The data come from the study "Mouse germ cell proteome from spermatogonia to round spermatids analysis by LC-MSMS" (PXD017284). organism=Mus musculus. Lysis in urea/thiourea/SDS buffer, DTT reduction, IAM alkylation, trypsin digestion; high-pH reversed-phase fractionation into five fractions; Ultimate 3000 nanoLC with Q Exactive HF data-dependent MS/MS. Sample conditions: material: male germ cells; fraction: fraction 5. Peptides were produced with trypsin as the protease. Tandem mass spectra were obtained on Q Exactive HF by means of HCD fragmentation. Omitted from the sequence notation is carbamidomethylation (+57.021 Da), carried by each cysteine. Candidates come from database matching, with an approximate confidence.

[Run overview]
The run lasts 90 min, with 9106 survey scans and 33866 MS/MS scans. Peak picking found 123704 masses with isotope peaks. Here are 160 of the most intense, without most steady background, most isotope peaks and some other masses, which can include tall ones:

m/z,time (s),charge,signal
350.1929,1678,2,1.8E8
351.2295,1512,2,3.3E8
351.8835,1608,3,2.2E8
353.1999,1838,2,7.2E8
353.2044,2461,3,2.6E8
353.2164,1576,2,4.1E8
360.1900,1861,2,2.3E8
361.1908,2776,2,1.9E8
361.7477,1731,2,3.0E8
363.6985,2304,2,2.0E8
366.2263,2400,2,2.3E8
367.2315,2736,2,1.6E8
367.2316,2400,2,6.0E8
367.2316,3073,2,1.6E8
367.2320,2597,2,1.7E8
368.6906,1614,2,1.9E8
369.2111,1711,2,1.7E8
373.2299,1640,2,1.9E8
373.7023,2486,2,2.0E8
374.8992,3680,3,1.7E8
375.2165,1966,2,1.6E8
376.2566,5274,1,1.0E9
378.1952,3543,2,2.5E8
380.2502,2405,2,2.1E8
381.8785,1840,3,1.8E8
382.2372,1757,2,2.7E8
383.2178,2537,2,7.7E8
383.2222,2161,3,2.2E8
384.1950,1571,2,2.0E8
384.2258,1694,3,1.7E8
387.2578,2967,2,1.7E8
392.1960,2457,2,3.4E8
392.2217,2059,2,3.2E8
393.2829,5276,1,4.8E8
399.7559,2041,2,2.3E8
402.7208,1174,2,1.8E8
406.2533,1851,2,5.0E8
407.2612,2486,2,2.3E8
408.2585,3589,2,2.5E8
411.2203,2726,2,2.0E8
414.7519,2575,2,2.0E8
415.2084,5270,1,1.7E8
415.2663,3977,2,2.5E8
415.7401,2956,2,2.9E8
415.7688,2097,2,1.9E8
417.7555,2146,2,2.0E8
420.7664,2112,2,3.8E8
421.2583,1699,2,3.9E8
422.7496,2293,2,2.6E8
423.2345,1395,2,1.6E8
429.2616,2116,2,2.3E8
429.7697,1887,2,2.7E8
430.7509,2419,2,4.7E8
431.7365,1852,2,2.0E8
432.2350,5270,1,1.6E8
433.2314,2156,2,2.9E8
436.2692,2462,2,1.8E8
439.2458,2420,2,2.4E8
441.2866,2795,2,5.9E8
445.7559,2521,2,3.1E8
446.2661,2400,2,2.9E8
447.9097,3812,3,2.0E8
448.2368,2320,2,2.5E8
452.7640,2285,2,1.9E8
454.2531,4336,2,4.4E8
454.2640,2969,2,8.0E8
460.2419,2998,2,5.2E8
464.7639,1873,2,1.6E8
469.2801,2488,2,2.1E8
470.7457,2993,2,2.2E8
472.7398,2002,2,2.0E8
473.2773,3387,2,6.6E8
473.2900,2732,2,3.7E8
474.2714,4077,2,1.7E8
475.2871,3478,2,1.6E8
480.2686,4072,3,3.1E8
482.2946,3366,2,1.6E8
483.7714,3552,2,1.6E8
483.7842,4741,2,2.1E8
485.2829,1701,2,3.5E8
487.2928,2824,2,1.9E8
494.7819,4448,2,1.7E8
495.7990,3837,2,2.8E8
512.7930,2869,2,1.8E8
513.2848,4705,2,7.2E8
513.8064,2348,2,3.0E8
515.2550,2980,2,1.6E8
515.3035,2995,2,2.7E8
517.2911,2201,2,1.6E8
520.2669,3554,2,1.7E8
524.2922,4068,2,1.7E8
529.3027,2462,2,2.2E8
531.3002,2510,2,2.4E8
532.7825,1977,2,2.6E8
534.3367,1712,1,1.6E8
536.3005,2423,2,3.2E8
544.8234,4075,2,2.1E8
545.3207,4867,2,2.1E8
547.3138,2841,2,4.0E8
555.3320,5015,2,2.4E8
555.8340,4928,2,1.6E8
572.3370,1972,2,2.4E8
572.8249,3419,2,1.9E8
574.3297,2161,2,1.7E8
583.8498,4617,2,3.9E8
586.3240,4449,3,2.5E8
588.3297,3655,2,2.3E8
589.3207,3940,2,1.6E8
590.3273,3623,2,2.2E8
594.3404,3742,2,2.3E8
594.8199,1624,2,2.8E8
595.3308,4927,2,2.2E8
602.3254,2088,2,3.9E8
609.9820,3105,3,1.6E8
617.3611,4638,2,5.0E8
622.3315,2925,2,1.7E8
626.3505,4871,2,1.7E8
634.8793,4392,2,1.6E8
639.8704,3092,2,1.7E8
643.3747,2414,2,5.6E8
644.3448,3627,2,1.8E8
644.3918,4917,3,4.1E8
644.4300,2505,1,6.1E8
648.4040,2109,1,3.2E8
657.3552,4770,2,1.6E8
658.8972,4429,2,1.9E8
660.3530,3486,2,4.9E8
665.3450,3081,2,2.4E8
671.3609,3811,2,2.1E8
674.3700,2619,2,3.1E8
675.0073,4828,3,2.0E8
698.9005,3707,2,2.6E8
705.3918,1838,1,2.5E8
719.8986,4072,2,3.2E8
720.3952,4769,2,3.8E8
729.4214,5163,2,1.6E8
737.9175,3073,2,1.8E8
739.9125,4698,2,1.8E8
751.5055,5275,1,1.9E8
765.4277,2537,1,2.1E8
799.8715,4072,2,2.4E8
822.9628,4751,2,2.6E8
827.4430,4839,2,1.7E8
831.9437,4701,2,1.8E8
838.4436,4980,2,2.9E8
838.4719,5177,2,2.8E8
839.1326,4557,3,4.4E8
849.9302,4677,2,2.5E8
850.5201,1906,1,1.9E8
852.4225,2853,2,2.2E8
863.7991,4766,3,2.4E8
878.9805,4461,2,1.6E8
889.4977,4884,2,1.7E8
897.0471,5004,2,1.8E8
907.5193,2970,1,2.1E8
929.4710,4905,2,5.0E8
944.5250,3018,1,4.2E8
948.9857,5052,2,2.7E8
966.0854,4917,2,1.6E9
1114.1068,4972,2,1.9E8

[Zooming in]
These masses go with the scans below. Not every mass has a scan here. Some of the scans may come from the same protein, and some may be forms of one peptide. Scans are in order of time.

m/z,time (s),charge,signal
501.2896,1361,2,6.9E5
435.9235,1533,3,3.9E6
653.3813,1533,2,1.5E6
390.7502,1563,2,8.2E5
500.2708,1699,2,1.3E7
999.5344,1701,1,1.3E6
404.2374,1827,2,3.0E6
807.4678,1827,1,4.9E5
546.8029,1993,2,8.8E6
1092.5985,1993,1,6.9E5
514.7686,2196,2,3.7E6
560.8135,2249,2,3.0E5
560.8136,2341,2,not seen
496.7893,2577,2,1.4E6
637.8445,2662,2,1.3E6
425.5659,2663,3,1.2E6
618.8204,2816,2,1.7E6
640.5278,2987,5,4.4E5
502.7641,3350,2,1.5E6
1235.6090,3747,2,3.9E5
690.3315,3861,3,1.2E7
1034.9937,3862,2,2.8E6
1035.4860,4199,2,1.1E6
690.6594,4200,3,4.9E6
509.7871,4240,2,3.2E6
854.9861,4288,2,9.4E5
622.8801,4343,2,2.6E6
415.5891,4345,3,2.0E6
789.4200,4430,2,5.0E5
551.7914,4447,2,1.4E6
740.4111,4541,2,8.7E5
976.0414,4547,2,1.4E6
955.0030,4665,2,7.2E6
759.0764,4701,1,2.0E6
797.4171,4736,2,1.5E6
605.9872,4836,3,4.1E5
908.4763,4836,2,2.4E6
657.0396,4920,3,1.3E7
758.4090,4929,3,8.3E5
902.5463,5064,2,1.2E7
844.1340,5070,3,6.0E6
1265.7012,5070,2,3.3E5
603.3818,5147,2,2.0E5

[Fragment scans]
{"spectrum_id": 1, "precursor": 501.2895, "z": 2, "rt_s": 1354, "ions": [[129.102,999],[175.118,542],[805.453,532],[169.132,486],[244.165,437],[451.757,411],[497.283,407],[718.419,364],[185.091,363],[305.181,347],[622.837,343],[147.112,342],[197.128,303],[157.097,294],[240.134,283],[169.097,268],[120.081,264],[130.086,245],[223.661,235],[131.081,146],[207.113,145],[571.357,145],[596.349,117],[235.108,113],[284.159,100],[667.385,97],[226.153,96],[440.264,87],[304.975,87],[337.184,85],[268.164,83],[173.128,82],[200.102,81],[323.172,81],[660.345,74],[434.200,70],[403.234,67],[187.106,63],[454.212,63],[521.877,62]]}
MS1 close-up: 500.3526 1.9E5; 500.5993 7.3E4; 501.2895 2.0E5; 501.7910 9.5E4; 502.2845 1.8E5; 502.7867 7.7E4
Ions assigned:
- y1+, 147.112
- y2+, 244.165
- y5+, 571.357
- y6+, 718.419
- y7+, 805.453
- y7++, 403.234
- y8++, 451.757
- b2+, 197.128
- b3+, 284.159
- y1-H2O+, 129.102
- y1-NH3+, 130.086
- y2-H2O+, 226.153
- a2+, 169.132
- int SFAQ, 434.200
- immonium F, 120.081
Interpretation: VPSFAQKPK, confident
Protein: Cyclin-G-associated kinase (Gak, Q99KY4)

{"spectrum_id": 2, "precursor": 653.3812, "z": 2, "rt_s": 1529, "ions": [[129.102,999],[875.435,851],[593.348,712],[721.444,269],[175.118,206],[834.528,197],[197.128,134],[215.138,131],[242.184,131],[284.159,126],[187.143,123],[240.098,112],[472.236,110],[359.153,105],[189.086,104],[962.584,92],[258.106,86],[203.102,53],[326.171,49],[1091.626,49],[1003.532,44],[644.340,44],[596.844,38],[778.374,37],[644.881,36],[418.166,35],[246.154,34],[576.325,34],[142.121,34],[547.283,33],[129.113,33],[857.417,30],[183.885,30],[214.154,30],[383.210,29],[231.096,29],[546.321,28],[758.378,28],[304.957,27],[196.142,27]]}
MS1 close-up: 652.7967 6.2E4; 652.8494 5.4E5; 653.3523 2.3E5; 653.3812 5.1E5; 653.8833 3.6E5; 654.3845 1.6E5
Ions assigned:
- y1+, 175.118
- y2+, 246.154
- y3+, 383.210
- y5+, 593.348
- y6+, 721.444
- y7+, 834.528
- y8+, 962.584
- y9+, 1091.626
- y9++, 546.321
- y10++, 596.844
- b2+, 215.138
- b4+, 472.236
- y5-NH3+, 576.325
- b2-H2O+, 197.128
- b3-H2O+, 326.171
- a2+, 187.143
- int TE-CO, 203.102
- int TE, 231.096
- int EQ-H2O, 240.098
- int LK, 242.184
- int EQ, 258.106
- int TEQ, 359.153
- immonium R, 129.113
Interpretation: LTEQLKPLHAR, confident
Protein: Dedicator of cytokinesis protein 5 (Dock5, B2RY04)

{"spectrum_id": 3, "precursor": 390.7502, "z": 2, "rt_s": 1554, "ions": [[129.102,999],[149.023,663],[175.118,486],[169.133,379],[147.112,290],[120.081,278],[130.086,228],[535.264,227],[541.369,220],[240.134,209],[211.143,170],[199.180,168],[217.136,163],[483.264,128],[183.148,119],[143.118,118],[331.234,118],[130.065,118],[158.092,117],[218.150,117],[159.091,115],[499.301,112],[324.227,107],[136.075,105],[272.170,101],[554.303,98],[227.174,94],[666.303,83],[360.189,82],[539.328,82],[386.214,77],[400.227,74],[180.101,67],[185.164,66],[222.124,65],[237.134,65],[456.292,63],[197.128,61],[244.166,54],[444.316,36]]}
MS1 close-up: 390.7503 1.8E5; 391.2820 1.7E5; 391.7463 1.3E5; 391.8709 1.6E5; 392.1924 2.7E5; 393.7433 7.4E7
Ions assigned:
- y1+, 147.112
- y2+, 218.150
- y3+, 331.234
- y4+, 444.316
- y5+, 541.369
- b2+, 240.134
- y1-H2O+, 129.102
- y1-NH3+, 130.086
- b2-H2O+, 222.124
Interpretation: (-17.03)-QKPLLAK, probable; or (-17.03)-QKPLIAK, unlikely
Leucine and isoleucine cannot be told apart here.
Protein: Spindle and centriole-associated protein 1 (Spice1, Q8C804) (or a close relative)

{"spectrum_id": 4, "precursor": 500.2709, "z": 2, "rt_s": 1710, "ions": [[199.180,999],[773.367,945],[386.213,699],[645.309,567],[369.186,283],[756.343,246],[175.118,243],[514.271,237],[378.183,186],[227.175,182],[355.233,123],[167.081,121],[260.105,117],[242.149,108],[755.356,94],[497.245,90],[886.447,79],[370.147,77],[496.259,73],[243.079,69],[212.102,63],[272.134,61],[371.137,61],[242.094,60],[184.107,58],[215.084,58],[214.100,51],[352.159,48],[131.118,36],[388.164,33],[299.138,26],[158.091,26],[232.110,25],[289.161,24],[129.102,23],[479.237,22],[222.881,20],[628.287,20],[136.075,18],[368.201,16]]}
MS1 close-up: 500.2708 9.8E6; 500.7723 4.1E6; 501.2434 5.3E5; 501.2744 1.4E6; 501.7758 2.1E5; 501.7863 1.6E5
Ions assigned:
- y1+, 175.118
- y2+, 289.161
- y3+, 386.213
- y4+, 514.271
- y5+, 645.309
- y6+, 773.367
- y7+, 886.447
- b2+, 227.175
- b3+, 355.233
- y1-NH3+, 158.091
- y2-NH3+, 272.134
- y3-H2O+, 368.201
- y3-NH3+, 369.186
- y4-H2O+, 496.259
- y4-NH3+, 497.245
- y5-NH3+, 628.287
- y6-NH3+, 756.343
- a2+, 199.180
- int PN-CO, 184.107
- int PN, 212.102
- int QM-CO, 232.110
- int IQ, 242.149
- int QM, 260.105
- int QMQ, 388.164
Interpretation: LIQMQPNR, confident
Protein: Testis-expressed protein 10 (Tex10, Q3URQ0)

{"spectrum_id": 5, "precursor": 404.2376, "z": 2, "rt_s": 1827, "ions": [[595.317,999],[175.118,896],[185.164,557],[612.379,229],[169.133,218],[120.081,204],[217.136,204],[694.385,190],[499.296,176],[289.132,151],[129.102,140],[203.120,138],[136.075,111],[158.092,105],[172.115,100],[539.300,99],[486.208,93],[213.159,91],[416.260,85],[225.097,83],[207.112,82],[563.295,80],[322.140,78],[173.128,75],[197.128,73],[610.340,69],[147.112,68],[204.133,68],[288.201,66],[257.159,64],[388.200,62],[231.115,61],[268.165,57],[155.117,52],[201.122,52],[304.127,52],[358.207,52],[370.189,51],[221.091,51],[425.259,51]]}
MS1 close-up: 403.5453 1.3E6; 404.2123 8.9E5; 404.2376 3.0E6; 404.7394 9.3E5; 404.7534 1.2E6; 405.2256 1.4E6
Ions assigned:
- y1+, 175.118
- y5+, 595.317
- y6+, 694.385
- b2+, 213.159
- y1-NH3+, 158.092
- y2-NH3+, 257.159
- y3-NH3+, 358.207
- a2+, 185.164
- int TV-CO, 173.128
- int TV, 201.122
- int GY, 221.091
- int GYT-H2O, 304.127
- int GYT, 322.140
- immonium Y, 136.075
Interpretation: LVGYTVR, probable
Protein: ATP-dependent RNA helicase DHX33 (Dhx33, Q80VY9)

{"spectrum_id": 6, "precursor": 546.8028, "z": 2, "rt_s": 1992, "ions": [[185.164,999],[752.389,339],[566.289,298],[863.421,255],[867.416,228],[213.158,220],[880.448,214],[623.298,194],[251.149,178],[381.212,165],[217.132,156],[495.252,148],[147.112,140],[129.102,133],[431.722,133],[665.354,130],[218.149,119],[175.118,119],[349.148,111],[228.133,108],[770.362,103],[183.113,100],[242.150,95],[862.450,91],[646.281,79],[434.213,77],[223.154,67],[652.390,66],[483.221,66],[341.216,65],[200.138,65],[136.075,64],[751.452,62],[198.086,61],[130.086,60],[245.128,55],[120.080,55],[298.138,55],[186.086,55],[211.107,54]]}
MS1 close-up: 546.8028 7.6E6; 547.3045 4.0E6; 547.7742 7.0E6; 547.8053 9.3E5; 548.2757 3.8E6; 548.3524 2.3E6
Ions assigned:
- y1+, 147.112
- y2+, 218.149
- y3+, 381.212
- y4+, 495.252
- y5+, 566.289
- y6+, 665.354
- y7+, 752.389
- y8+, 880.448
- b2+, 213.158
- b3+, 341.216
- y1-H2O+, 129.102
- y1-NH3+, 130.086
- y2-H2O+, 200.138
- y8-NH3+, 863.421
- y8-H2O++, 431.722
- a2+, 185.164
- int AN, 186.086
- int IQ, 242.150
- int ANY, 349.148
- immonium Y, 136.075
Interpretation: VIQSVANYAK, confident
Protein: Cyclin-G-associated kinase (Gak, Q99KY4)

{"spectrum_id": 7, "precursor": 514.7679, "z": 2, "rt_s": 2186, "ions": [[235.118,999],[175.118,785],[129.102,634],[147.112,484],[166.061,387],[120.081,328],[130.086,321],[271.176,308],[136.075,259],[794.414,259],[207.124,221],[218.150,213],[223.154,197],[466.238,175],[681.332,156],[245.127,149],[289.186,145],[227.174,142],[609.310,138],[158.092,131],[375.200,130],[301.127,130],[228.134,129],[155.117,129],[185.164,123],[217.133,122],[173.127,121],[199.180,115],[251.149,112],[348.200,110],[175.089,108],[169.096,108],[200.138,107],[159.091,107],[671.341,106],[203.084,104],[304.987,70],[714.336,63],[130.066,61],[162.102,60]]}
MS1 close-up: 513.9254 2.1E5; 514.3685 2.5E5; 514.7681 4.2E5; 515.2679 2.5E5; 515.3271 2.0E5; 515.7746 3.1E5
Ions assigned:
- y1+, 147.112
- y2+, 218.150
- y3+, 289.186
- y6+, 681.332
- y7+, 794.414
- y8++, 466.238
- b2+, 235.118
- b3+, 348.200
- b5+, 609.310
- y1-H2O+, 129.102
- y1-NH3+, 130.086
- y2-H2O+, 200.138
- y3-H2O+, 271.176
- a2+, 207.124
- int MA-CO, 175.089
- int MA, 203.084
- int HI-CO, 223.154
- int IN, 228.134
- int HI, 251.149
- int INF, 375.200
- immonium F, 120.081
Interpretation: PHINFMAAK, confident
Protein: Insulin-degrading enzyme (Ide, Q9JHR7)

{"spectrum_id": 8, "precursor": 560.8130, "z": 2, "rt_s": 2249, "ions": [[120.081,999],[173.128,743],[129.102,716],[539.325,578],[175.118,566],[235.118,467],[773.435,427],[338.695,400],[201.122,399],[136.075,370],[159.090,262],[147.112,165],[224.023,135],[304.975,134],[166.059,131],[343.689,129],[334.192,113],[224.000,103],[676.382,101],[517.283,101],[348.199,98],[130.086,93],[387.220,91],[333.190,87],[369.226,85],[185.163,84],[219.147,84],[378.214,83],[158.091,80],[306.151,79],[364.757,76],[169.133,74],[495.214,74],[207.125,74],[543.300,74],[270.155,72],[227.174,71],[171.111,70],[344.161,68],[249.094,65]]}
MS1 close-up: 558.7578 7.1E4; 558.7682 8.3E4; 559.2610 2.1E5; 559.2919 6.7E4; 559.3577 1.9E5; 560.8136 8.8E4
Ions assigned:
- y1+, 175.118
- y3+, 369.226
- y5+, 539.325
- y6+, 676.382
- y6++, 338.695
- y7+, 773.435
- y7++, 387.220
- b2+, 201.122
- y1-NH3+, 158.091
- a2+, 173.128
- int GL, 171.111
- int PH, 235.118
- immonium F, 120.081
Interpretation: TVFPHGLPPR, confident
Protein: Small ribosomal subunit protein mS29 (Dap3, Q9ER88)

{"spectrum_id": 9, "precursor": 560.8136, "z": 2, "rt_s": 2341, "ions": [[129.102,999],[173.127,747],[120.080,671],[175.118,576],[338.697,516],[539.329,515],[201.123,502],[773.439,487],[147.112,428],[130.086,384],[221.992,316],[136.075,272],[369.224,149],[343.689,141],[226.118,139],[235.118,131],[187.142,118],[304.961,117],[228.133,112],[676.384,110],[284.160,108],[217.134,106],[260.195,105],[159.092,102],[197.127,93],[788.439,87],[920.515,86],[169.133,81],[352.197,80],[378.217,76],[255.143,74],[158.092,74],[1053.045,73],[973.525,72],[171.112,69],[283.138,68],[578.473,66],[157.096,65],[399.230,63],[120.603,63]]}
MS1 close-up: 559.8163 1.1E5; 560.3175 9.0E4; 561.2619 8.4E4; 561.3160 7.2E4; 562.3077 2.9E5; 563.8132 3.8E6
Same precursor as scan 8, but 2 min later. The peaks in common include that scan's b2+, y1+, y3+, y5+, y6+, y6++ and y7+.
Ions assigned:
- y1+, 175.118
- y3+, 369.224
- y5+, 539.329
- y6+, 676.384
- y6++, 338.697
- y7+, 773.439
- y8+, 920.515
- b2+, 201.123
- y1-NH3+, 158.092
- y2-NH3+, 255.143
- y3-NH3+, 352.197
- a2+, 173.127
- int GL, 171.112
- int PH, 235.118
- immonium F, 120.080
Interpretation: TVFPHGLPPR, confident
Protein: Small ribosomal subunit protein mS29 (Dap3, Q9ER88)

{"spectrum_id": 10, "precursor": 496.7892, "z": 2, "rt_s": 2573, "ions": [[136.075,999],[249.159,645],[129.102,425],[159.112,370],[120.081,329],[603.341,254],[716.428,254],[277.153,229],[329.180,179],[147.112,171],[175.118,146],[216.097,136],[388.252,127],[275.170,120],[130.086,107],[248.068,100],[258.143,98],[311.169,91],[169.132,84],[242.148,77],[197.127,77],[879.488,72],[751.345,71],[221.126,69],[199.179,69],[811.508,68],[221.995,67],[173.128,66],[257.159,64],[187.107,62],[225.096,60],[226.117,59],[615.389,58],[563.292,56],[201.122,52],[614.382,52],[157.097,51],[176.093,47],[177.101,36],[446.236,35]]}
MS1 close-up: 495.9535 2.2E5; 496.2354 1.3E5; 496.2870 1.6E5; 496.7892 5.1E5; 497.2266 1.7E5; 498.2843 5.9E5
Ions assigned:
- y1+, 147.112
- y2+, 275.170
- y3+, 388.252
- y5+, 603.341
- y6+, 716.428
- y7+, 879.488
- b2+, 277.153
- y1-H2O+, 129.102
- y1-NH3+, 130.086
- y2-H2O+, 257.159
- y2-NH3+, 258.143
- a2+, 249.159
- int IS-CO, 173.128
- int IS, 201.122
- int SQ, 216.097
- int QL, 242.148
- int ISQ-H2O, 311.169
- int ISQ, 329.180
- immonium Y, 136.075
Interpretation: LYISQLQK, confident
Protein: Breast cancer metastasis-suppressor 1-like protein (Brms1l, Q3U1T3)

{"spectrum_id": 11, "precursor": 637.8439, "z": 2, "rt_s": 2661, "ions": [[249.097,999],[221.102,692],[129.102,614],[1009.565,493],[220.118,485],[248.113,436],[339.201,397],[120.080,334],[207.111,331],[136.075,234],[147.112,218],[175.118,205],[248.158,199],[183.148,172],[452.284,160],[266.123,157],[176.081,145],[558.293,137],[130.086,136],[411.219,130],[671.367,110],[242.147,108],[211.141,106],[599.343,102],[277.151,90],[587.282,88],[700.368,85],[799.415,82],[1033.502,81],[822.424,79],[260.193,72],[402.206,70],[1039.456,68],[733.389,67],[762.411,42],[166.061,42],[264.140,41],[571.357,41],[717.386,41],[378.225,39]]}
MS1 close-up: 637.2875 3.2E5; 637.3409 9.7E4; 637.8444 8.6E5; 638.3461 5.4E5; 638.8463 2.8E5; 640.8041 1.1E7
Ions assigned:
- y1+, 147.112
- y2+, 248.158
- y3+, 411.219
- y4+, 558.293
- y5+, 671.367
- y8+, 1009.565
- b2+, 266.123
- y1-H2O+, 129.102
- y1-NH3+, 130.086
- b2-H2O+, 248.113
- b2-NH3+, 249.097
- b5-NH3+, 587.282
- b6-NH3+, 700.368
- int PI-CO, 183.148
- int PI, 211.141
- int IQ, 242.147
- int PIQ, 339.201
- int PIQI, 452.284
- int PIQIFY, 762.411
- immonium F, 120.080
- immonium Y, 136.075
Interpretation: QHPIQIFYTK, confident
Protein: ATP-dependent RNA helicase DHX33 (Dhx33, Q80VY9)

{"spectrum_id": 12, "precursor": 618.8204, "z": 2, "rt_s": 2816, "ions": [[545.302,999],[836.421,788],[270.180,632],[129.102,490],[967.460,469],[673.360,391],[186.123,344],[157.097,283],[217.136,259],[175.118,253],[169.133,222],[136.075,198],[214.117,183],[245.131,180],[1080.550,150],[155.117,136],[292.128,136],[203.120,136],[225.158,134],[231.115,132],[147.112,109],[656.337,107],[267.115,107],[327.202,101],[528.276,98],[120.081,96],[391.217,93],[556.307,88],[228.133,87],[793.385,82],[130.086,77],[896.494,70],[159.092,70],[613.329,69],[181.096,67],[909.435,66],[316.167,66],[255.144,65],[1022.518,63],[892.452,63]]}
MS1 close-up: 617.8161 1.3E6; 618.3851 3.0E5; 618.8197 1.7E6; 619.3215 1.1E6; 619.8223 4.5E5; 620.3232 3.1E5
Ions assigned:
- y1+, 175.118
- y5+, 545.302
- y6+, 673.360
- y7+, 836.421
- y8+, 967.460
- y9+, 1080.550
- b2+, 157.097
- b3+, 270.180
- y5-NH3+, 528.276
- y6-NH3+, 656.337
- a2+, 129.102
- int LM-CO, 217.136
- int LM, 245.131
- int YQ, 292.128
- immonium Y, 136.075
Interpretation: GVLMYQPSSVR, confident
Protein: E3 SUMO-protein ligase PIAS2 (Pias2, Q8C5D8)

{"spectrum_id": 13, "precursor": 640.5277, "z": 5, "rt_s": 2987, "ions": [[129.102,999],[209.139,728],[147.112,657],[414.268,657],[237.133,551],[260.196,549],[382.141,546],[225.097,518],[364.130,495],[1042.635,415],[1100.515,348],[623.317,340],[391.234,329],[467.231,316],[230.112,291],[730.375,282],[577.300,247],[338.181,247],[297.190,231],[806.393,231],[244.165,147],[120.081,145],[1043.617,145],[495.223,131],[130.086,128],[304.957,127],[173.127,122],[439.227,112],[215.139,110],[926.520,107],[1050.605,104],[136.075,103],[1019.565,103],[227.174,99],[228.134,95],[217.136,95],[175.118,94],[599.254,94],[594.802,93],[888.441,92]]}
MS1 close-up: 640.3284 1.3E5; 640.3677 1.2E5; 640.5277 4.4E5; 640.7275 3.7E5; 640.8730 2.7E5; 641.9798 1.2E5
Ions assigned:
- y1+, 147.112
- y8+, 730.375
- y10+, 888.441
- y12+, 1100.515
- y18++, 806.393
- b2+, 225.097
- b3+, 338.181
- b4+, 439.227
- y1-H2O+, 129.102
- y1-NH3+, 130.086
- int PAK, 297.190
Interpretation: SHITIPTAHVMPSTLGASPAKPN(+0.98)SAPSGPSSAK isolated at M+1, likely
Protein: Centrosomal protein of 85 kDa (Cep85, Q8BMK0), if the peptide is right

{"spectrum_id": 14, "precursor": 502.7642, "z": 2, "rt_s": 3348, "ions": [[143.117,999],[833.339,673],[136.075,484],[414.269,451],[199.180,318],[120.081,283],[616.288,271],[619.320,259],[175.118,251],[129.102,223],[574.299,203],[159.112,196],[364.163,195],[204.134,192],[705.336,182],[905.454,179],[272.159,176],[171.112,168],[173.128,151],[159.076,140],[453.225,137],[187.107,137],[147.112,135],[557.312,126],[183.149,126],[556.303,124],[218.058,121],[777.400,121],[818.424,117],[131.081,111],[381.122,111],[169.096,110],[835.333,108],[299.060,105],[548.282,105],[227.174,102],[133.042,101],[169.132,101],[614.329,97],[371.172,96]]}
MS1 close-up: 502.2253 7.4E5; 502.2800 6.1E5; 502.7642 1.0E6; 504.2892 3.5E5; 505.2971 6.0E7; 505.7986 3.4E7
Ions assigned:
- y1+, 147.112
- y2+, 204.134
- y4+, 414.269
- y5+, 574.299
- y6+, 705.336
- y7+, 818.424
- y8+, 905.454
- b2+, 187.107
- y1-H2O+, 129.102
- b2-H2O+, 169.096
- a2+, 159.112
- int CPL, 371.172
- immonium C(cam), 133.042
Interpretation: VSLMCPLGK, confident
Protein: E3 SUMO-protein ligase PIAS2 (Pias2, Q8C5D8) (or a close relative)

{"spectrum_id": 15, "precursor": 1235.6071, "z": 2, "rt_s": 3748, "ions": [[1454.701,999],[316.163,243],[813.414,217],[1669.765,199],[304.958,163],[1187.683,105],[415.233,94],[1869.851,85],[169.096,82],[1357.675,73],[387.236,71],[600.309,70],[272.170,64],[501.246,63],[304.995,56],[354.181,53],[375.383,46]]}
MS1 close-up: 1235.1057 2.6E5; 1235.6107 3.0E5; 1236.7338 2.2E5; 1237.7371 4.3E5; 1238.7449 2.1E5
Ions assigned:
- y2+, 272.170
- y7+, 813.414
- y12+, 1357.675
- y13+, 1454.701
- y15+, 1669.765
- b4+, 354.181
- b5+, 501.246
- b6+, 600.309
- int PA, 169.096
- int PAF, 316.163
- int PAFV, 415.233
Interpretation: GQPAFVSLSQPPCSSLPSTQQPR isolated at M+1, probable
Protein: Spindle and centriole-associated protein 1 (Spice1, Q8C804)

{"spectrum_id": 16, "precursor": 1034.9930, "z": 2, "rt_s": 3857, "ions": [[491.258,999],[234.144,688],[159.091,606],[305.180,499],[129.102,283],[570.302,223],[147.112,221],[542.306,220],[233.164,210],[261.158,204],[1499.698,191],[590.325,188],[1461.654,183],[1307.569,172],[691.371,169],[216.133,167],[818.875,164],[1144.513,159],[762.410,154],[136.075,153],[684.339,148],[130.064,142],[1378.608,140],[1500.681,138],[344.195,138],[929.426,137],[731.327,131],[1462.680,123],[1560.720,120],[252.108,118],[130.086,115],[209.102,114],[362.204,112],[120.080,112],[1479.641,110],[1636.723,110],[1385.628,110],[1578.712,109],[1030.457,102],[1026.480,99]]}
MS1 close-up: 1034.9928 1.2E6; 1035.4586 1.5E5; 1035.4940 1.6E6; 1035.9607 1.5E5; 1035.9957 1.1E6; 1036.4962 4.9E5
Ions assigned:
- y1+, 147.112
- y2+, 234.144
- y3+, 305.180
- y4+, 491.258
- y5+, 590.325
- y6+, 691.371
- y7+, 762.410
- y12+, 1385.628
- y13+, 1499.698
- y14+, 1636.723
- y14++, 818.875
- b2+, 261.158
- b3+, 362.204
- b5+, 570.302
- b6+, 684.339
- b8+, 929.426
- b9+, 1030.457
- b10+, 1144.513
- b11+, 1307.569
- b12+, 1378.608
- b13+, 1479.641
- b14+, 1578.712
- y1-H2O+, 129.102
- y1-NH3+, 130.086
- y2-H2O+, 216.133
- b3-H2O+, 344.195
- b13-H2O+, 1461.654
- b13-H2O++, 731.327
- b14-H2O+, 1560.720
- a2+, 233.164
- a5+, 542.306
- parent-NH3++, 1026.480
- int AH, 209.102
- int HN, 252.108
- immonium F, 120.080
- immonium Y, 136.075
- immonium W, 159.091
Interpretation: LFTAHNNMTNYATVWASK, confident
Protein: ATP-dependent RNA helicase A (Dhx9, O70133)

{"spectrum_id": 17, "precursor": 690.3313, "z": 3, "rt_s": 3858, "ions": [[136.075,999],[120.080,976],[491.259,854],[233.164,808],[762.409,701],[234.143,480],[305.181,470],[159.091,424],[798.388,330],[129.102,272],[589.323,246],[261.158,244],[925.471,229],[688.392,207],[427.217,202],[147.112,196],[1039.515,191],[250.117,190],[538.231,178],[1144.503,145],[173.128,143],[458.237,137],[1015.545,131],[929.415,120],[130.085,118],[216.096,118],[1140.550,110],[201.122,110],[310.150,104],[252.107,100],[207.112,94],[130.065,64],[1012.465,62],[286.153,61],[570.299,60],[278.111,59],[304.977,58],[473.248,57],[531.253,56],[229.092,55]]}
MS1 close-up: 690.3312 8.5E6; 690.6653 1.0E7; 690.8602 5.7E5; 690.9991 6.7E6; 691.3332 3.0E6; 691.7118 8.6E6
Same neutral mass as scan 16, in a different charge state and at about the same time. Recurring here: scan 16's b5+, b8+, b10+, y1+, y2+, y3+, y4+ and y7+.
Ions assigned:
- y1+, 147.112
- y2+, 234.143
- y3+, 305.181
- y4+, 491.259
- y7+, 762.409
- y8+, 925.471
- y9+, 1039.515
- y10+, 1140.550
- b2+, 261.158
- b5+, 570.299
- b7+, 798.388
- b8+, 929.415
- b10+, 1144.503
- y1-H2O+, 129.102
- y1-NH3+, 130.085
- y4-H2O+, 473.248
- b9-H2O+, 1012.465
- a2+, 233.164
- int TV-CO, 173.128
- int TV, 201.122
- int TN, 216.096
- int NN, 229.092
- int NY-CO, 250.117
- int HN, 252.107
- int NY, 278.111
- int VW, 286.153
- int TAH, 310.150
- int ATVW, 458.237
- immonium F, 120.080
- immonium Y, 136.075
- immonium W, 159.091
Interpretation: LFTAHNNMTNYATVWASK, confident
Protein: ATP-dependent RNA helicase A (Dhx9, O70133)

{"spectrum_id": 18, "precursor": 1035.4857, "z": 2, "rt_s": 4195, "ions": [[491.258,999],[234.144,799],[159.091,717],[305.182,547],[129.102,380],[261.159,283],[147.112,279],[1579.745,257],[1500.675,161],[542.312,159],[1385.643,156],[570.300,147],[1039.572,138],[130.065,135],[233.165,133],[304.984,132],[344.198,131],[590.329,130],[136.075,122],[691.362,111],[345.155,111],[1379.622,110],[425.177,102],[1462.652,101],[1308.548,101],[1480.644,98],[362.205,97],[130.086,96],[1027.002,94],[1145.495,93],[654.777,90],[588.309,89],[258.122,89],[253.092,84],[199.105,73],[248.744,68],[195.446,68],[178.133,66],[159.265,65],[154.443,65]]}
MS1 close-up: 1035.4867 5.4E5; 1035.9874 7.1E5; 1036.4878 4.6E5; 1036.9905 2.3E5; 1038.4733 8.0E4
Against scan 17, the neutral mass is about 0.98 Da heavier. Recurring here: scan 17's b2+, b5+, y1+, y2+, y3+ and y4+. Shifted by that mass: that scan's b10+ to 1145.495.
Ions assigned:
- y1+, 147.112
- y2+, 234.144
- y3+, 305.182
- y4+, 491.258
- y5+, 590.329
- y12+, 1385.643
- y13+, 1500.675
- b2+, 261.159
- b3+, 362.205
- b5+, 570.300
- b10+, 1145.495
- b11+, 1308.548
- b11++, 654.777
- b13+, 1480.644
- y1-H2O+, 129.102
- y1-NH3+, 130.086
- b3-H2O+, 344.198
- b13-H2O+, 1462.652
- a2+, 233.165
- int HN(+0.98), 253.092
- int WA, 258.122
- int WAS, 345.155
- int TAHN(+0.98), 425.177
- immonium Y, 136.075
- immonium W, 159.091
Interpretation: LFTAHN(+0.98)NMTNYATVWASK, probable
Protein: ATP-dependent RNA helicase A (Dhx9, O70133)

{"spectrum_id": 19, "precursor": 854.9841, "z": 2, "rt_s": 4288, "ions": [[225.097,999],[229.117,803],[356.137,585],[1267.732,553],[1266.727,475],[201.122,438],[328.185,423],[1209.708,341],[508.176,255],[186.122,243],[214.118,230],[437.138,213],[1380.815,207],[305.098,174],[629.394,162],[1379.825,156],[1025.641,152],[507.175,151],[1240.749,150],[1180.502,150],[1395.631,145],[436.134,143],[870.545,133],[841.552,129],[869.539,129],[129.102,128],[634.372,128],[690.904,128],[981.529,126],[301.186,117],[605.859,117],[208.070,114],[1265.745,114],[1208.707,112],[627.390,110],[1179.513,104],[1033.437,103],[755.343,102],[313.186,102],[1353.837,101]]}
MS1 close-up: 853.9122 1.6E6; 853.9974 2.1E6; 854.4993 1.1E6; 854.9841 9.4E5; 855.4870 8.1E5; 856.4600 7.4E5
Ions assigned:
- y5+, 629.394
- y7+, 841.552
- y11+, 1240.749
- y12+, 1353.837
- b2+, 225.097
- b3+, 356.137
- b7+, 755.343
- b9+, 981.529
- y1-H2O+, 129.102
Interpretation: SHMLTNAILVQQIIK, confident
Protein: Testis-expressed protein 10 (Tex10, Q3URQ0)

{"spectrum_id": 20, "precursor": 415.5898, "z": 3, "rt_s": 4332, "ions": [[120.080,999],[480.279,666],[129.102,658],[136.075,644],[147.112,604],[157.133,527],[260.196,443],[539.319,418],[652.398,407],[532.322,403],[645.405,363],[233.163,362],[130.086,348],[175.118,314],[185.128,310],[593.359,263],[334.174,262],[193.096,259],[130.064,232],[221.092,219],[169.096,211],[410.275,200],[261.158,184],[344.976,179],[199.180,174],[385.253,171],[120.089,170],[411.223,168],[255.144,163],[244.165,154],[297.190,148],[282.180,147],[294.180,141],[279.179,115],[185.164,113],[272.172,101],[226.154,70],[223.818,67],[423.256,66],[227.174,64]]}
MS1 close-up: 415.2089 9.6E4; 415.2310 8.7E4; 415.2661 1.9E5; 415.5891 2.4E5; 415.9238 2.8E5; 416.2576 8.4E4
Ions assigned:
- y1+, 147.112
- y2+, 260.196
- y3+, 423.256
- y4+, 480.279
- y5+, 593.359
- b2+, 226.154
- b3+, 297.190
- b4+, 410.275
- b5+, 539.319
- b6+, 652.398
- y1-H2O+, 129.102
- y1-NH3+, 130.086
- b3-H2O+, 279.179
- b5-H2O++, 261.158
- int PAL, 282.180
- int LGY, 334.174
- int PALE, 411.223
- immonium Y, 136.075
Interpretation: KPALELLGYLK, confident
Protein: Small ribosomal subunit protein mS29 (Dap3, Q9ER88)

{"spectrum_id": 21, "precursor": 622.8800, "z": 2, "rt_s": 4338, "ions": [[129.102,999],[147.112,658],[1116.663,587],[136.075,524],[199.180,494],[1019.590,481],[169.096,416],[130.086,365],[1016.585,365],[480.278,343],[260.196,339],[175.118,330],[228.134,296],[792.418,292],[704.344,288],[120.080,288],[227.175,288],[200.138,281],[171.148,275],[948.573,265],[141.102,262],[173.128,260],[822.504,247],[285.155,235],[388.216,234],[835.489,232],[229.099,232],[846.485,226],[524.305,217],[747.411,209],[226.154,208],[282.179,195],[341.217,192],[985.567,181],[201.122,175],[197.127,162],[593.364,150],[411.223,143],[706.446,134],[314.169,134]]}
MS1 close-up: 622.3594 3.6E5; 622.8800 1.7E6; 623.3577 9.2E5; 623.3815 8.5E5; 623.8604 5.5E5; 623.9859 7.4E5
Same neutral mass as scan 20, at another charge and at about the same time. The peaks in common include that scan's b2+, y1+, y2+, y4+ and y5+.
Ions assigned:
- y1+, 147.112
- y2+, 260.196
- y4+, 480.278
- y5+, 593.364
- y6+, 706.446
- y7+, 835.489
- y8+, 948.573
- y10+, 1116.663
- b2+, 226.154
- b8+, 822.504
- b9+, 985.567
- y1-H2O+, 129.102
- y1-NH3+, 130.086
- int PAL, 282.179
- int ALE, 314.169
- int PALE, 411.223
- int PALEL, 524.305
- immonium Y, 136.075
Interpretation: KPALELLGYLK, confident
Protein: Small ribosomal subunit protein mS29 (Dap3, Q9ER88)

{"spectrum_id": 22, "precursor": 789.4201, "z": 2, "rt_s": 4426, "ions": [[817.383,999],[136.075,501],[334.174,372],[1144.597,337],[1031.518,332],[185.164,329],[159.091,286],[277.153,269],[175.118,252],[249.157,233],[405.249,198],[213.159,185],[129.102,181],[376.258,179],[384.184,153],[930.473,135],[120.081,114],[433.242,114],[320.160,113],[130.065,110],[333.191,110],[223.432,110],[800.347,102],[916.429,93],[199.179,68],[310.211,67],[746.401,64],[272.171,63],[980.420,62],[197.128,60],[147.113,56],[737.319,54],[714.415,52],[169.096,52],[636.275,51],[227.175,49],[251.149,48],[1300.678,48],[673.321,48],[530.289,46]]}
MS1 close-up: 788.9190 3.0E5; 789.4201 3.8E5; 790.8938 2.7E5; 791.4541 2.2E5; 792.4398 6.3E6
Ions assigned:
- y1+, 175.118
- y7+, 817.383
- y8+, 930.473
- y9+, 1031.518
- y10+, 1144.597
- y12+, 1300.678
- b2+, 277.153
- b3+, 334.174
- b4+, 433.242
- a2+, 249.157
- a4+, 405.249
- int VI-CO, 185.164
- int VI, 213.159
- int YGV, 320.160
- immonium Y, 136.075
Interpretation: LYGVITLPPSMTER isolated at M+1, confident
Protein: Dedicator of cytokinesis protein 5 (Dock5, B2RY04)

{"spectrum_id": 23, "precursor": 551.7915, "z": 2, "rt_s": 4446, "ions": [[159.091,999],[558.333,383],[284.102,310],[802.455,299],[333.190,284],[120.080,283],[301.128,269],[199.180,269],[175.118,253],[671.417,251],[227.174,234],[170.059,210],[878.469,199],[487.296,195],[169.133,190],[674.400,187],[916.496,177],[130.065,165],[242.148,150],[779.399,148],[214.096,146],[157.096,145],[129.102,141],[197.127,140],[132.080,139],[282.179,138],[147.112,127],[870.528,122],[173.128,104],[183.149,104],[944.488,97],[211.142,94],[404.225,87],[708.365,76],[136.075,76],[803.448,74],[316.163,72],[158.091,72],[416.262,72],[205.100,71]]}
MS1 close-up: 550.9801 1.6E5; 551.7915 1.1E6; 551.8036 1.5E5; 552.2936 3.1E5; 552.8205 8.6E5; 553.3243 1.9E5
Ions assigned:
- y1+, 175.118
- y4+, 416.262
- y5+, 487.296
- y6+, 558.333
- y7+, 671.417
- y8+, 802.455
- y9+, 916.496
- b2+, 301.128
- y1-NH3+, 158.091
- b2-NH3+, 284.102
- int AGL, 242.148
- immonium W, 159.091
Interpretation: WNMLAAAGLR, confident
Protein: Leucine-rich repeat and WD repeat-containing protein 1 (LRWD1, Q8BUI3)

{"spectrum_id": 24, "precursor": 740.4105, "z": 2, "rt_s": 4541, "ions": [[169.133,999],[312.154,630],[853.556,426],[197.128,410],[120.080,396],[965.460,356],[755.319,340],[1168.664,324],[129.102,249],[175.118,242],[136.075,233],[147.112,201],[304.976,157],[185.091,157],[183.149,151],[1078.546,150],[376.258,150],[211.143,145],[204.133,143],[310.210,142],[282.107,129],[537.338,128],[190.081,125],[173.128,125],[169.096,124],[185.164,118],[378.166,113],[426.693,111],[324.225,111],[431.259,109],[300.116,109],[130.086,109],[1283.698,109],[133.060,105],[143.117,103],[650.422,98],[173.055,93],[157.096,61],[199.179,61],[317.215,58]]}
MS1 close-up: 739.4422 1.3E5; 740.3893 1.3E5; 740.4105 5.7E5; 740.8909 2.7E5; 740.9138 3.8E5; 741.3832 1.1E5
Ions assigned:
- y1+, 147.112
- y2+, 204.133
- y3+, 317.215
- y4+, 431.259
- y8+, 853.556
- y11+, 1168.664
- y12+, 1283.698
- b2+, 197.128
- b3+, 312.154
- y1-H2O+, 129.102
- y1-NH3+, 130.086
- a2+, 169.133
- int PS-CO, 157.096
- int PS, 185.091
- int DPS-H2O, 282.107
- int DPS, 300.116
- int PVI, 310.210
- int PVILN, 537.338
- int PVILNI, 650.422
Interpretation: PVDPSMPVILNIGK, confident
Protein: ATP-dependent RNA helicase A (Dhx9, O70133)

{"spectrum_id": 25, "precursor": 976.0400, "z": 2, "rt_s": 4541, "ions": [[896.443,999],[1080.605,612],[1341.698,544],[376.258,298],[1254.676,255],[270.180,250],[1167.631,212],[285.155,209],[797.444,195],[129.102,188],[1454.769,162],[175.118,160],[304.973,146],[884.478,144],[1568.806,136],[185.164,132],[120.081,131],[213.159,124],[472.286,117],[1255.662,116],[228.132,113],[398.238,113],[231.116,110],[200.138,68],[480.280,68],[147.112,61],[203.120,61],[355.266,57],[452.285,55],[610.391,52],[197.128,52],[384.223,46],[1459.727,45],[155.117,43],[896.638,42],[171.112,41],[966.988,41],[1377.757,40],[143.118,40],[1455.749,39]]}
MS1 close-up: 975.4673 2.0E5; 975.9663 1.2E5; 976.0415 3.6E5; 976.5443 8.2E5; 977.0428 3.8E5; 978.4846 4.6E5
Ions assigned:
- y1+, 175.118
- y4+, 472.286
- y7+, 797.444
- y8+, 884.478
- y10+, 1080.605
- y11+, 1167.631
- y12+, 1254.676
- y13+, 1341.698
- y14+, 1454.769
- y15+, 1568.806
- b2+, 213.159
- b3+, 270.180
- b6+, 610.391
- b5-NH3+, 480.280
- a2+, 185.164
- int GL-CO, 143.118
- int GL, 171.112
- int PV, 197.128
- int LN-CO, 200.138
- int LN, 228.132
- int GLN, 285.155
- int VGLN, 384.223
- int GLNL, 398.238
Interpretation: LVGLNLSSSPVSPVESPLR, confident
Protein: Spindle and centriole-associated protein 1 (Spice1, Q8C804)

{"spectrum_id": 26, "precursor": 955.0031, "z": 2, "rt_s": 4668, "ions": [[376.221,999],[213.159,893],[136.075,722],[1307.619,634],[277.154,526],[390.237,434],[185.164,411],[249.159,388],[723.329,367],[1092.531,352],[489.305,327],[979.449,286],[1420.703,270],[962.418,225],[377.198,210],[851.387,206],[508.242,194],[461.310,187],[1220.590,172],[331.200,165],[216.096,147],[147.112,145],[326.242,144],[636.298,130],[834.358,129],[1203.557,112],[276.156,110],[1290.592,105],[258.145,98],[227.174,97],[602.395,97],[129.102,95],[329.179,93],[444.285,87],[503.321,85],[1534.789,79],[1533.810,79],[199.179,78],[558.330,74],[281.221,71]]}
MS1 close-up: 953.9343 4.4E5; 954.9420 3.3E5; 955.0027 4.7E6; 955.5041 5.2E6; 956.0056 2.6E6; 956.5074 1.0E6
Ions assigned:
- y1+, 147.112
- y2+, 276.156
- y3+, 377.198
- y4+, 508.242
- y5+, 636.298
- y6+, 723.329
- y7+, 851.387
- y8+, 979.449
- y9+, 1092.531
- y10+, 1220.590
- y11+, 1307.619
- y12+, 1420.703
- b2+, 213.159
- b3+, 376.221
- b4+, 489.305
- b5+, 602.395
- y1-H2O+, 129.102
- y2-H2O+, 258.145
- y7-NH3+, 834.358
- y8-NH3+, 962.418
- y10-NH3+, 1203.557
- y11-NH3+, 1290.592
- a2+, 185.164
- a4+, 461.310
- int LL-CO, 199.179
- int SQ, 216.096
- int LL, 227.174
- int LY-CO, 249.159
- int LY, 277.154
- int LSQ, 329.179
- int LYL, 390.237
- int LYLL, 503.321
- immonium Y, 136.075
Interpretation: VLYLLSQLQQSQMTEK, confident
Protein: Chromosome-associated kinesin KIF4 (Kif4, P33174)

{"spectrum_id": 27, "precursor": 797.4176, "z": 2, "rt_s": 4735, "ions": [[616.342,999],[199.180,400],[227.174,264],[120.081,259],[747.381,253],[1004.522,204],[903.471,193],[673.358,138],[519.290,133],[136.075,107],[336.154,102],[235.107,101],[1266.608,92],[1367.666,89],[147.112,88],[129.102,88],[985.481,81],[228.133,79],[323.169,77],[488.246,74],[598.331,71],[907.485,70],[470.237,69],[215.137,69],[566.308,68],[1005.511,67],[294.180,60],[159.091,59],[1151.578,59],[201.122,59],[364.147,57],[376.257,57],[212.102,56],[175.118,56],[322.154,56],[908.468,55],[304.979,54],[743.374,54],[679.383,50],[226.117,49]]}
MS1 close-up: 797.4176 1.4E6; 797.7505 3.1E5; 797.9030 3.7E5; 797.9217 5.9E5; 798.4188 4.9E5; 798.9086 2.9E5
Ions assigned:
- y1+, 147.112
- y2+, 294.180
- y4+, 519.290
- y5+, 616.342
- y6+, 747.381
- y8+, 903.471
- y9+, 1004.522
- y10+, 1151.578
- y11+, 1266.608
- y12+, 1367.666
- b2+, 227.174
- y1-H2O+, 129.102
- b6-H2O+, 673.358
- a2+, 199.180
- int LT, 215.137
- int PQ, 226.117
- int PPQ, 323.169
- int TN(+0.98)F, 364.147
- int PPQF, 470.237
- immonium F, 120.081
Interpretation: ILTN(+0.98)FTGVMPPQFK, confident
Protein: CCR4-NOT transcription complex subunit 1 (Cnot1, Q6ZQ08)

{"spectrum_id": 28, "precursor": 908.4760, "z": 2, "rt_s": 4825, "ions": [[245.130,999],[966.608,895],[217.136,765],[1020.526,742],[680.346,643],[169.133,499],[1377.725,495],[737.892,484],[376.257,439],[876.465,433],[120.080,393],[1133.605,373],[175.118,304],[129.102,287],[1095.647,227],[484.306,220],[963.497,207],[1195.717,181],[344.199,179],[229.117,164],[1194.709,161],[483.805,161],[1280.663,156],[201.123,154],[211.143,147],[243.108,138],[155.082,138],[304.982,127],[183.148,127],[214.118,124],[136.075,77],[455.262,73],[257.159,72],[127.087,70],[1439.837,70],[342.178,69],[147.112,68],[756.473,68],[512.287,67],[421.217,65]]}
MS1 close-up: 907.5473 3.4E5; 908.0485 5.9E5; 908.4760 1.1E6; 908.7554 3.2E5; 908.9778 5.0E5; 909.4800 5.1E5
Ions assigned:
- y1+, 175.118
- y6+, 680.346
- y8+, 876.465
- y9+, 963.497
- y10+, 1020.526
- y11+, 1133.605
- y12+, 1280.663
- y13+, 1377.725
- y14++, 737.892
- b3+, 214.118
- b5+, 342.178
- b6-H2O+, 421.217
- a2+, 129.102
- int GP-CO, 127.087
- int GP, 155.082
- int GGAG, 243.108
- int PPFL, 455.262
- int PPFLG, 512.287
- immonium F, 120.080
Interpretation: VGGAGPPFLGSPVPFGGFR, confident
Protein: Pygopus 2 (Pygo2, Q80V76)

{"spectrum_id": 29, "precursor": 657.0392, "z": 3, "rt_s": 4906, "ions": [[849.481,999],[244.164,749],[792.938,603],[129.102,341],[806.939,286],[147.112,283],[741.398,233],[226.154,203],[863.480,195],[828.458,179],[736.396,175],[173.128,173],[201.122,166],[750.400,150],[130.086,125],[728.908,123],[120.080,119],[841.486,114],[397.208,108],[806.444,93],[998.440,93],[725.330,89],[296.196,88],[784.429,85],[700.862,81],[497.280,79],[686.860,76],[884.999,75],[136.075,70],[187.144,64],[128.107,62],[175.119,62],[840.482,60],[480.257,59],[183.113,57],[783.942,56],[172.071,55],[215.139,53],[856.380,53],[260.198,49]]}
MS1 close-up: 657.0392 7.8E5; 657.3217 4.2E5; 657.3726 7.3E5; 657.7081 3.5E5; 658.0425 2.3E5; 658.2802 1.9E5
Ions assigned: nothing assigned
Interpretation: unassigned

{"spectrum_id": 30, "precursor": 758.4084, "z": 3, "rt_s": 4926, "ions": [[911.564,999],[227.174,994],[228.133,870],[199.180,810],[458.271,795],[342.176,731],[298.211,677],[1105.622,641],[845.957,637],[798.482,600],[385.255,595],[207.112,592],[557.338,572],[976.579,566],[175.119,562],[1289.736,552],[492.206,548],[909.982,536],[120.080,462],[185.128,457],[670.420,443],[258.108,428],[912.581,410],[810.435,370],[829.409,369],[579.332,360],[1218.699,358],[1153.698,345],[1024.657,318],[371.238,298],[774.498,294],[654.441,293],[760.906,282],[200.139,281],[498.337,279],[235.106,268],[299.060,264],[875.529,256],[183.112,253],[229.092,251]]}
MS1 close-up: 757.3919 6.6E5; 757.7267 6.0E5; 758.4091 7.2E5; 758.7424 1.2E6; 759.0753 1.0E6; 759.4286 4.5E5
Ions assigned:
- y1+, 175.119
- y5+, 654.441
- y10++, 579.332
- y13++, 760.906
- y14++, 810.435
- y15++, 845.957
- y16++, 909.982
- b2+, 228.133
- b3+, 342.176
- a2+, 200.139
- immonium F, 120.080
Interpretation: LNNLQAVFTDLSSTDLIRPR, probable
Protein: Dedicator of cytokinesis protein 5 (Dock5, B2RY04)

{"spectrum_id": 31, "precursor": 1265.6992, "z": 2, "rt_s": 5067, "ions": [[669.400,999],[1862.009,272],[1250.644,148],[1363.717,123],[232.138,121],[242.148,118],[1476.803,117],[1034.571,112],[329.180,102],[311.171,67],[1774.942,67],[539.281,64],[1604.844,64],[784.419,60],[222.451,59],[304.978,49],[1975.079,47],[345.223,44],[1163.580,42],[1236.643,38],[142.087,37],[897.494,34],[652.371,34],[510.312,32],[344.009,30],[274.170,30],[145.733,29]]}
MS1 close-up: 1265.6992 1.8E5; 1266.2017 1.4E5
Ions assigned:
- y2+, 232.138
- y3+, 345.223
- y7+, 784.419
- y8+, 897.494
- y9+, 1034.571
- y11+, 1250.644
- y12+, 1363.717
- y13+, 1476.803
- y14+, 1604.844
- y16+, 1774.942
- y18+, 1975.079
- b2+, 242.148
- b3+, 329.180
- b6+, 669.400
- b17+, 1862.009
- b3-H2O+, 311.171
- b5-NH3+, 539.281
- b6-NH3+, 652.371
Interpretation: IQSLNLSGLQLLSEHLDPNLLGR, confident
Protein: Leucine-rich repeat and WD repeat-containing protein 1 (LRWD1, Q8BUI3)

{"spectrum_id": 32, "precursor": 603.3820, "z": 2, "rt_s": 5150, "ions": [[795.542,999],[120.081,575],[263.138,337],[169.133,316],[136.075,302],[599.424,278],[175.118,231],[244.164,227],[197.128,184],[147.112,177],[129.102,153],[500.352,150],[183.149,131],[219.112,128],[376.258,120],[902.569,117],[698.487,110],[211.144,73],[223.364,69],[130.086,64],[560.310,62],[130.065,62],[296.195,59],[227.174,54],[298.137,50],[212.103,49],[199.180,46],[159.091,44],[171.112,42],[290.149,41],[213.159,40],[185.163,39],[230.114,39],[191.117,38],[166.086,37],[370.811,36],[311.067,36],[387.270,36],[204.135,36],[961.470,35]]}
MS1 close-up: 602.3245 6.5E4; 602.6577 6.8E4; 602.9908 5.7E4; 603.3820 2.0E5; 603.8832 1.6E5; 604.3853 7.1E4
Ions assigned:
- y1+, 175.118
- y3+, 387.270
- y4+, 500.352
- y5+, 599.424
- y6+, 698.487
- y7+, 795.542
- b3+, 298.137
- int PVV, 296.195
Interpretation: (-17.03)-QSVLPVVILVR, confident
Protein: Leucine-rich repeat and WD repeat-containing protein 1 (LRWD1, Q8BUI3)

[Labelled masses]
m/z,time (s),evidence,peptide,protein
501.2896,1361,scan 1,VPSFAQKPK,Gak
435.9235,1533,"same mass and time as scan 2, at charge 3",LTEQLKPLHAR,Dock5
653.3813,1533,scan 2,LTEQLKPLHAR,Dock5
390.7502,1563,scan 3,(-17.03)-QKPLLAK,Spice1 (or a close relative)
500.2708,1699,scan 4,LIQMQPNR,Tex10
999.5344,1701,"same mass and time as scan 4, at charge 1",LIQMQPNR,Tex10
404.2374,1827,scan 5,LVGYTVR,Dhx33
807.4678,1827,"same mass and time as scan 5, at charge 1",LVGYTVR,Dhx33
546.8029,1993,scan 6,VIQSVANYAK,Gak
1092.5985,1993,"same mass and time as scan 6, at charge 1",VIQSVANYAK,Gak
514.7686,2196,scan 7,PHINFMAAK,Ide
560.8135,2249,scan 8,TVFPHGLPPR,Dap3
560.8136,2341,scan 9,TVFPHGLPPR,Dap3
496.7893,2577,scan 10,LYISQLQK,Brms1l
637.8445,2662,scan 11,QHPIQIFYTK,Dhx33
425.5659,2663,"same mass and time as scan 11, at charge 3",QHPIQIFYTK,Dhx33
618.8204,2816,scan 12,GVLMYQPSSVR,Pias2
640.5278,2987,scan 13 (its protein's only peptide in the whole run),SHITIPTAHVMPSTLGASPAKPN(+0.98)SAPSGPSSAK isolated at M+1 (uncertain),"Cep85, if the peptide is right (rests on one peptide)"
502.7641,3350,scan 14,VSLMCPLGK,Pias2 (or a close relative)
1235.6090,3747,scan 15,GQPAFVSLSQPPCSSLPSTQQPR isolated at M+1,Spice1
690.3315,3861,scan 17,LFTAHNNMTNYATVWASK,Dhx9
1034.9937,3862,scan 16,LFTAHNNMTNYATVWASK,Dhx9
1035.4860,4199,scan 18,LFTAHN(+0.98)NMTNYATVWASK,Dhx9
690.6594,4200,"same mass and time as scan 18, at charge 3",LFTAHN(+0.98)NMTNYATVWASK,Dhx9
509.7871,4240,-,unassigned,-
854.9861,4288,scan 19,SHMLTNAILVQQIIK,Tex10
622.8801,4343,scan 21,KPALELLGYLK,Dap3
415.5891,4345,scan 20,KPALELLGYLK,Dap3
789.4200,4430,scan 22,LYGVITLPPSMTER isolated at M+1,Dock5
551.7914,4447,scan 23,WNMLAAAGLR,LRWD1
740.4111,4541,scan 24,PVDPSMPVILNIGK,Dhx9
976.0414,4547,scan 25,LVGLNLSSSPVSPVESPLR,Spice1
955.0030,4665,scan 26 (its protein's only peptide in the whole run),VLYLLSQLQQSQMTEK,Kif4 (rests on one peptide)
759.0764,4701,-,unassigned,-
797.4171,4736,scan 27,ILTN(+0.98)FTGVMPPQFK,Cnot1
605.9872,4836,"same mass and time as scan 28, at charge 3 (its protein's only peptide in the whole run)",VGGAGPPFLGSPVPFGGFR,Pygo2 (rests on one peptide)
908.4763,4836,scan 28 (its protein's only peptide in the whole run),VGGAGPPFLGSPVPFGGFR,Pygo2 (rests on one peptide)
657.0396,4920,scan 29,unassigned,-
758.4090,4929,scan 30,LNNLQAVFTDLSSTDLIRPR,Dock5
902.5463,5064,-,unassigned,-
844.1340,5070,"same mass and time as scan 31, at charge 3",IQSLNLSGLQLLSEHLDPNLLGR,LRWD1
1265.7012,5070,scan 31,IQSLNLSGLQLLSEHLDPNLLGR,LRWD1
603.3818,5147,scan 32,(-17.03)-QSVLPVVILVR,LRWD1

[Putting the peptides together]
- Scans 1 and 6: 2 peptides of Cyclin-G-associated kinase (Gak, Q99KY4). These scans cover residues 394-403 and 1161-1169 of its 1305 residues.
- Scans 2, 22 and 30: 3 peptides of Dedicator of cytokinesis protein 5 (Dock5, B2RY04). These scans cover residues 274-293, 1611-1621 and 1636-1649 of its 1868 residues.
- Scans 3, 15 and 25: 3 peptides of Spindle and centriole-associated protein 1 (Spice1, Q8C804). These scans cover residues 292-298, 621-643 and 758-776 of its 860 residues. 1 of the peptides could also come from a close relative.
- Scans 4 and 19: 2 peptides of Testis-expressed protein 10 (Tex10, Q3URQ0). These scans cover residues 488-495 and 874-888 of its 928 residues.
- Scans 5 and 11: 2 peptides of ATP-dependent RNA helicase DHX33 (Dhx33, Q80VY9). These scans cover residues 141-147 and 246-255 of its 698 residues.
- Scans 8, 9, 20 and 21: 2 peptides of Small ribosomal subunit protein mS29 (Dap3, Q9ER88). These scans cover residues 70-79 and 96-106 of its 391 residues.
- Scans 12 and 14: 2 peptides of E3 SUMO-protein ligase PIAS2 (Pias2, Q8C5D8). These scans cover residues 342-350 and 503-513 of its 621 residues. 1 of the peptides could also come from a close relative.
- Scans 16, 17, 18 and 24: 2 peptides of ATP-dependent RNA helicase A (Dhx9, O70133). These scans cover residues 303-316 and 740-757 of its 1380 residues.
- Scans 23, 31 and 32: 3 peptides of Leucine-rich repeat and WD repeat-containing protein 1 (LRWD1, Q8BUI3). These scans cover residues 23-45, 364-373 and 538-548 of its 648 residues.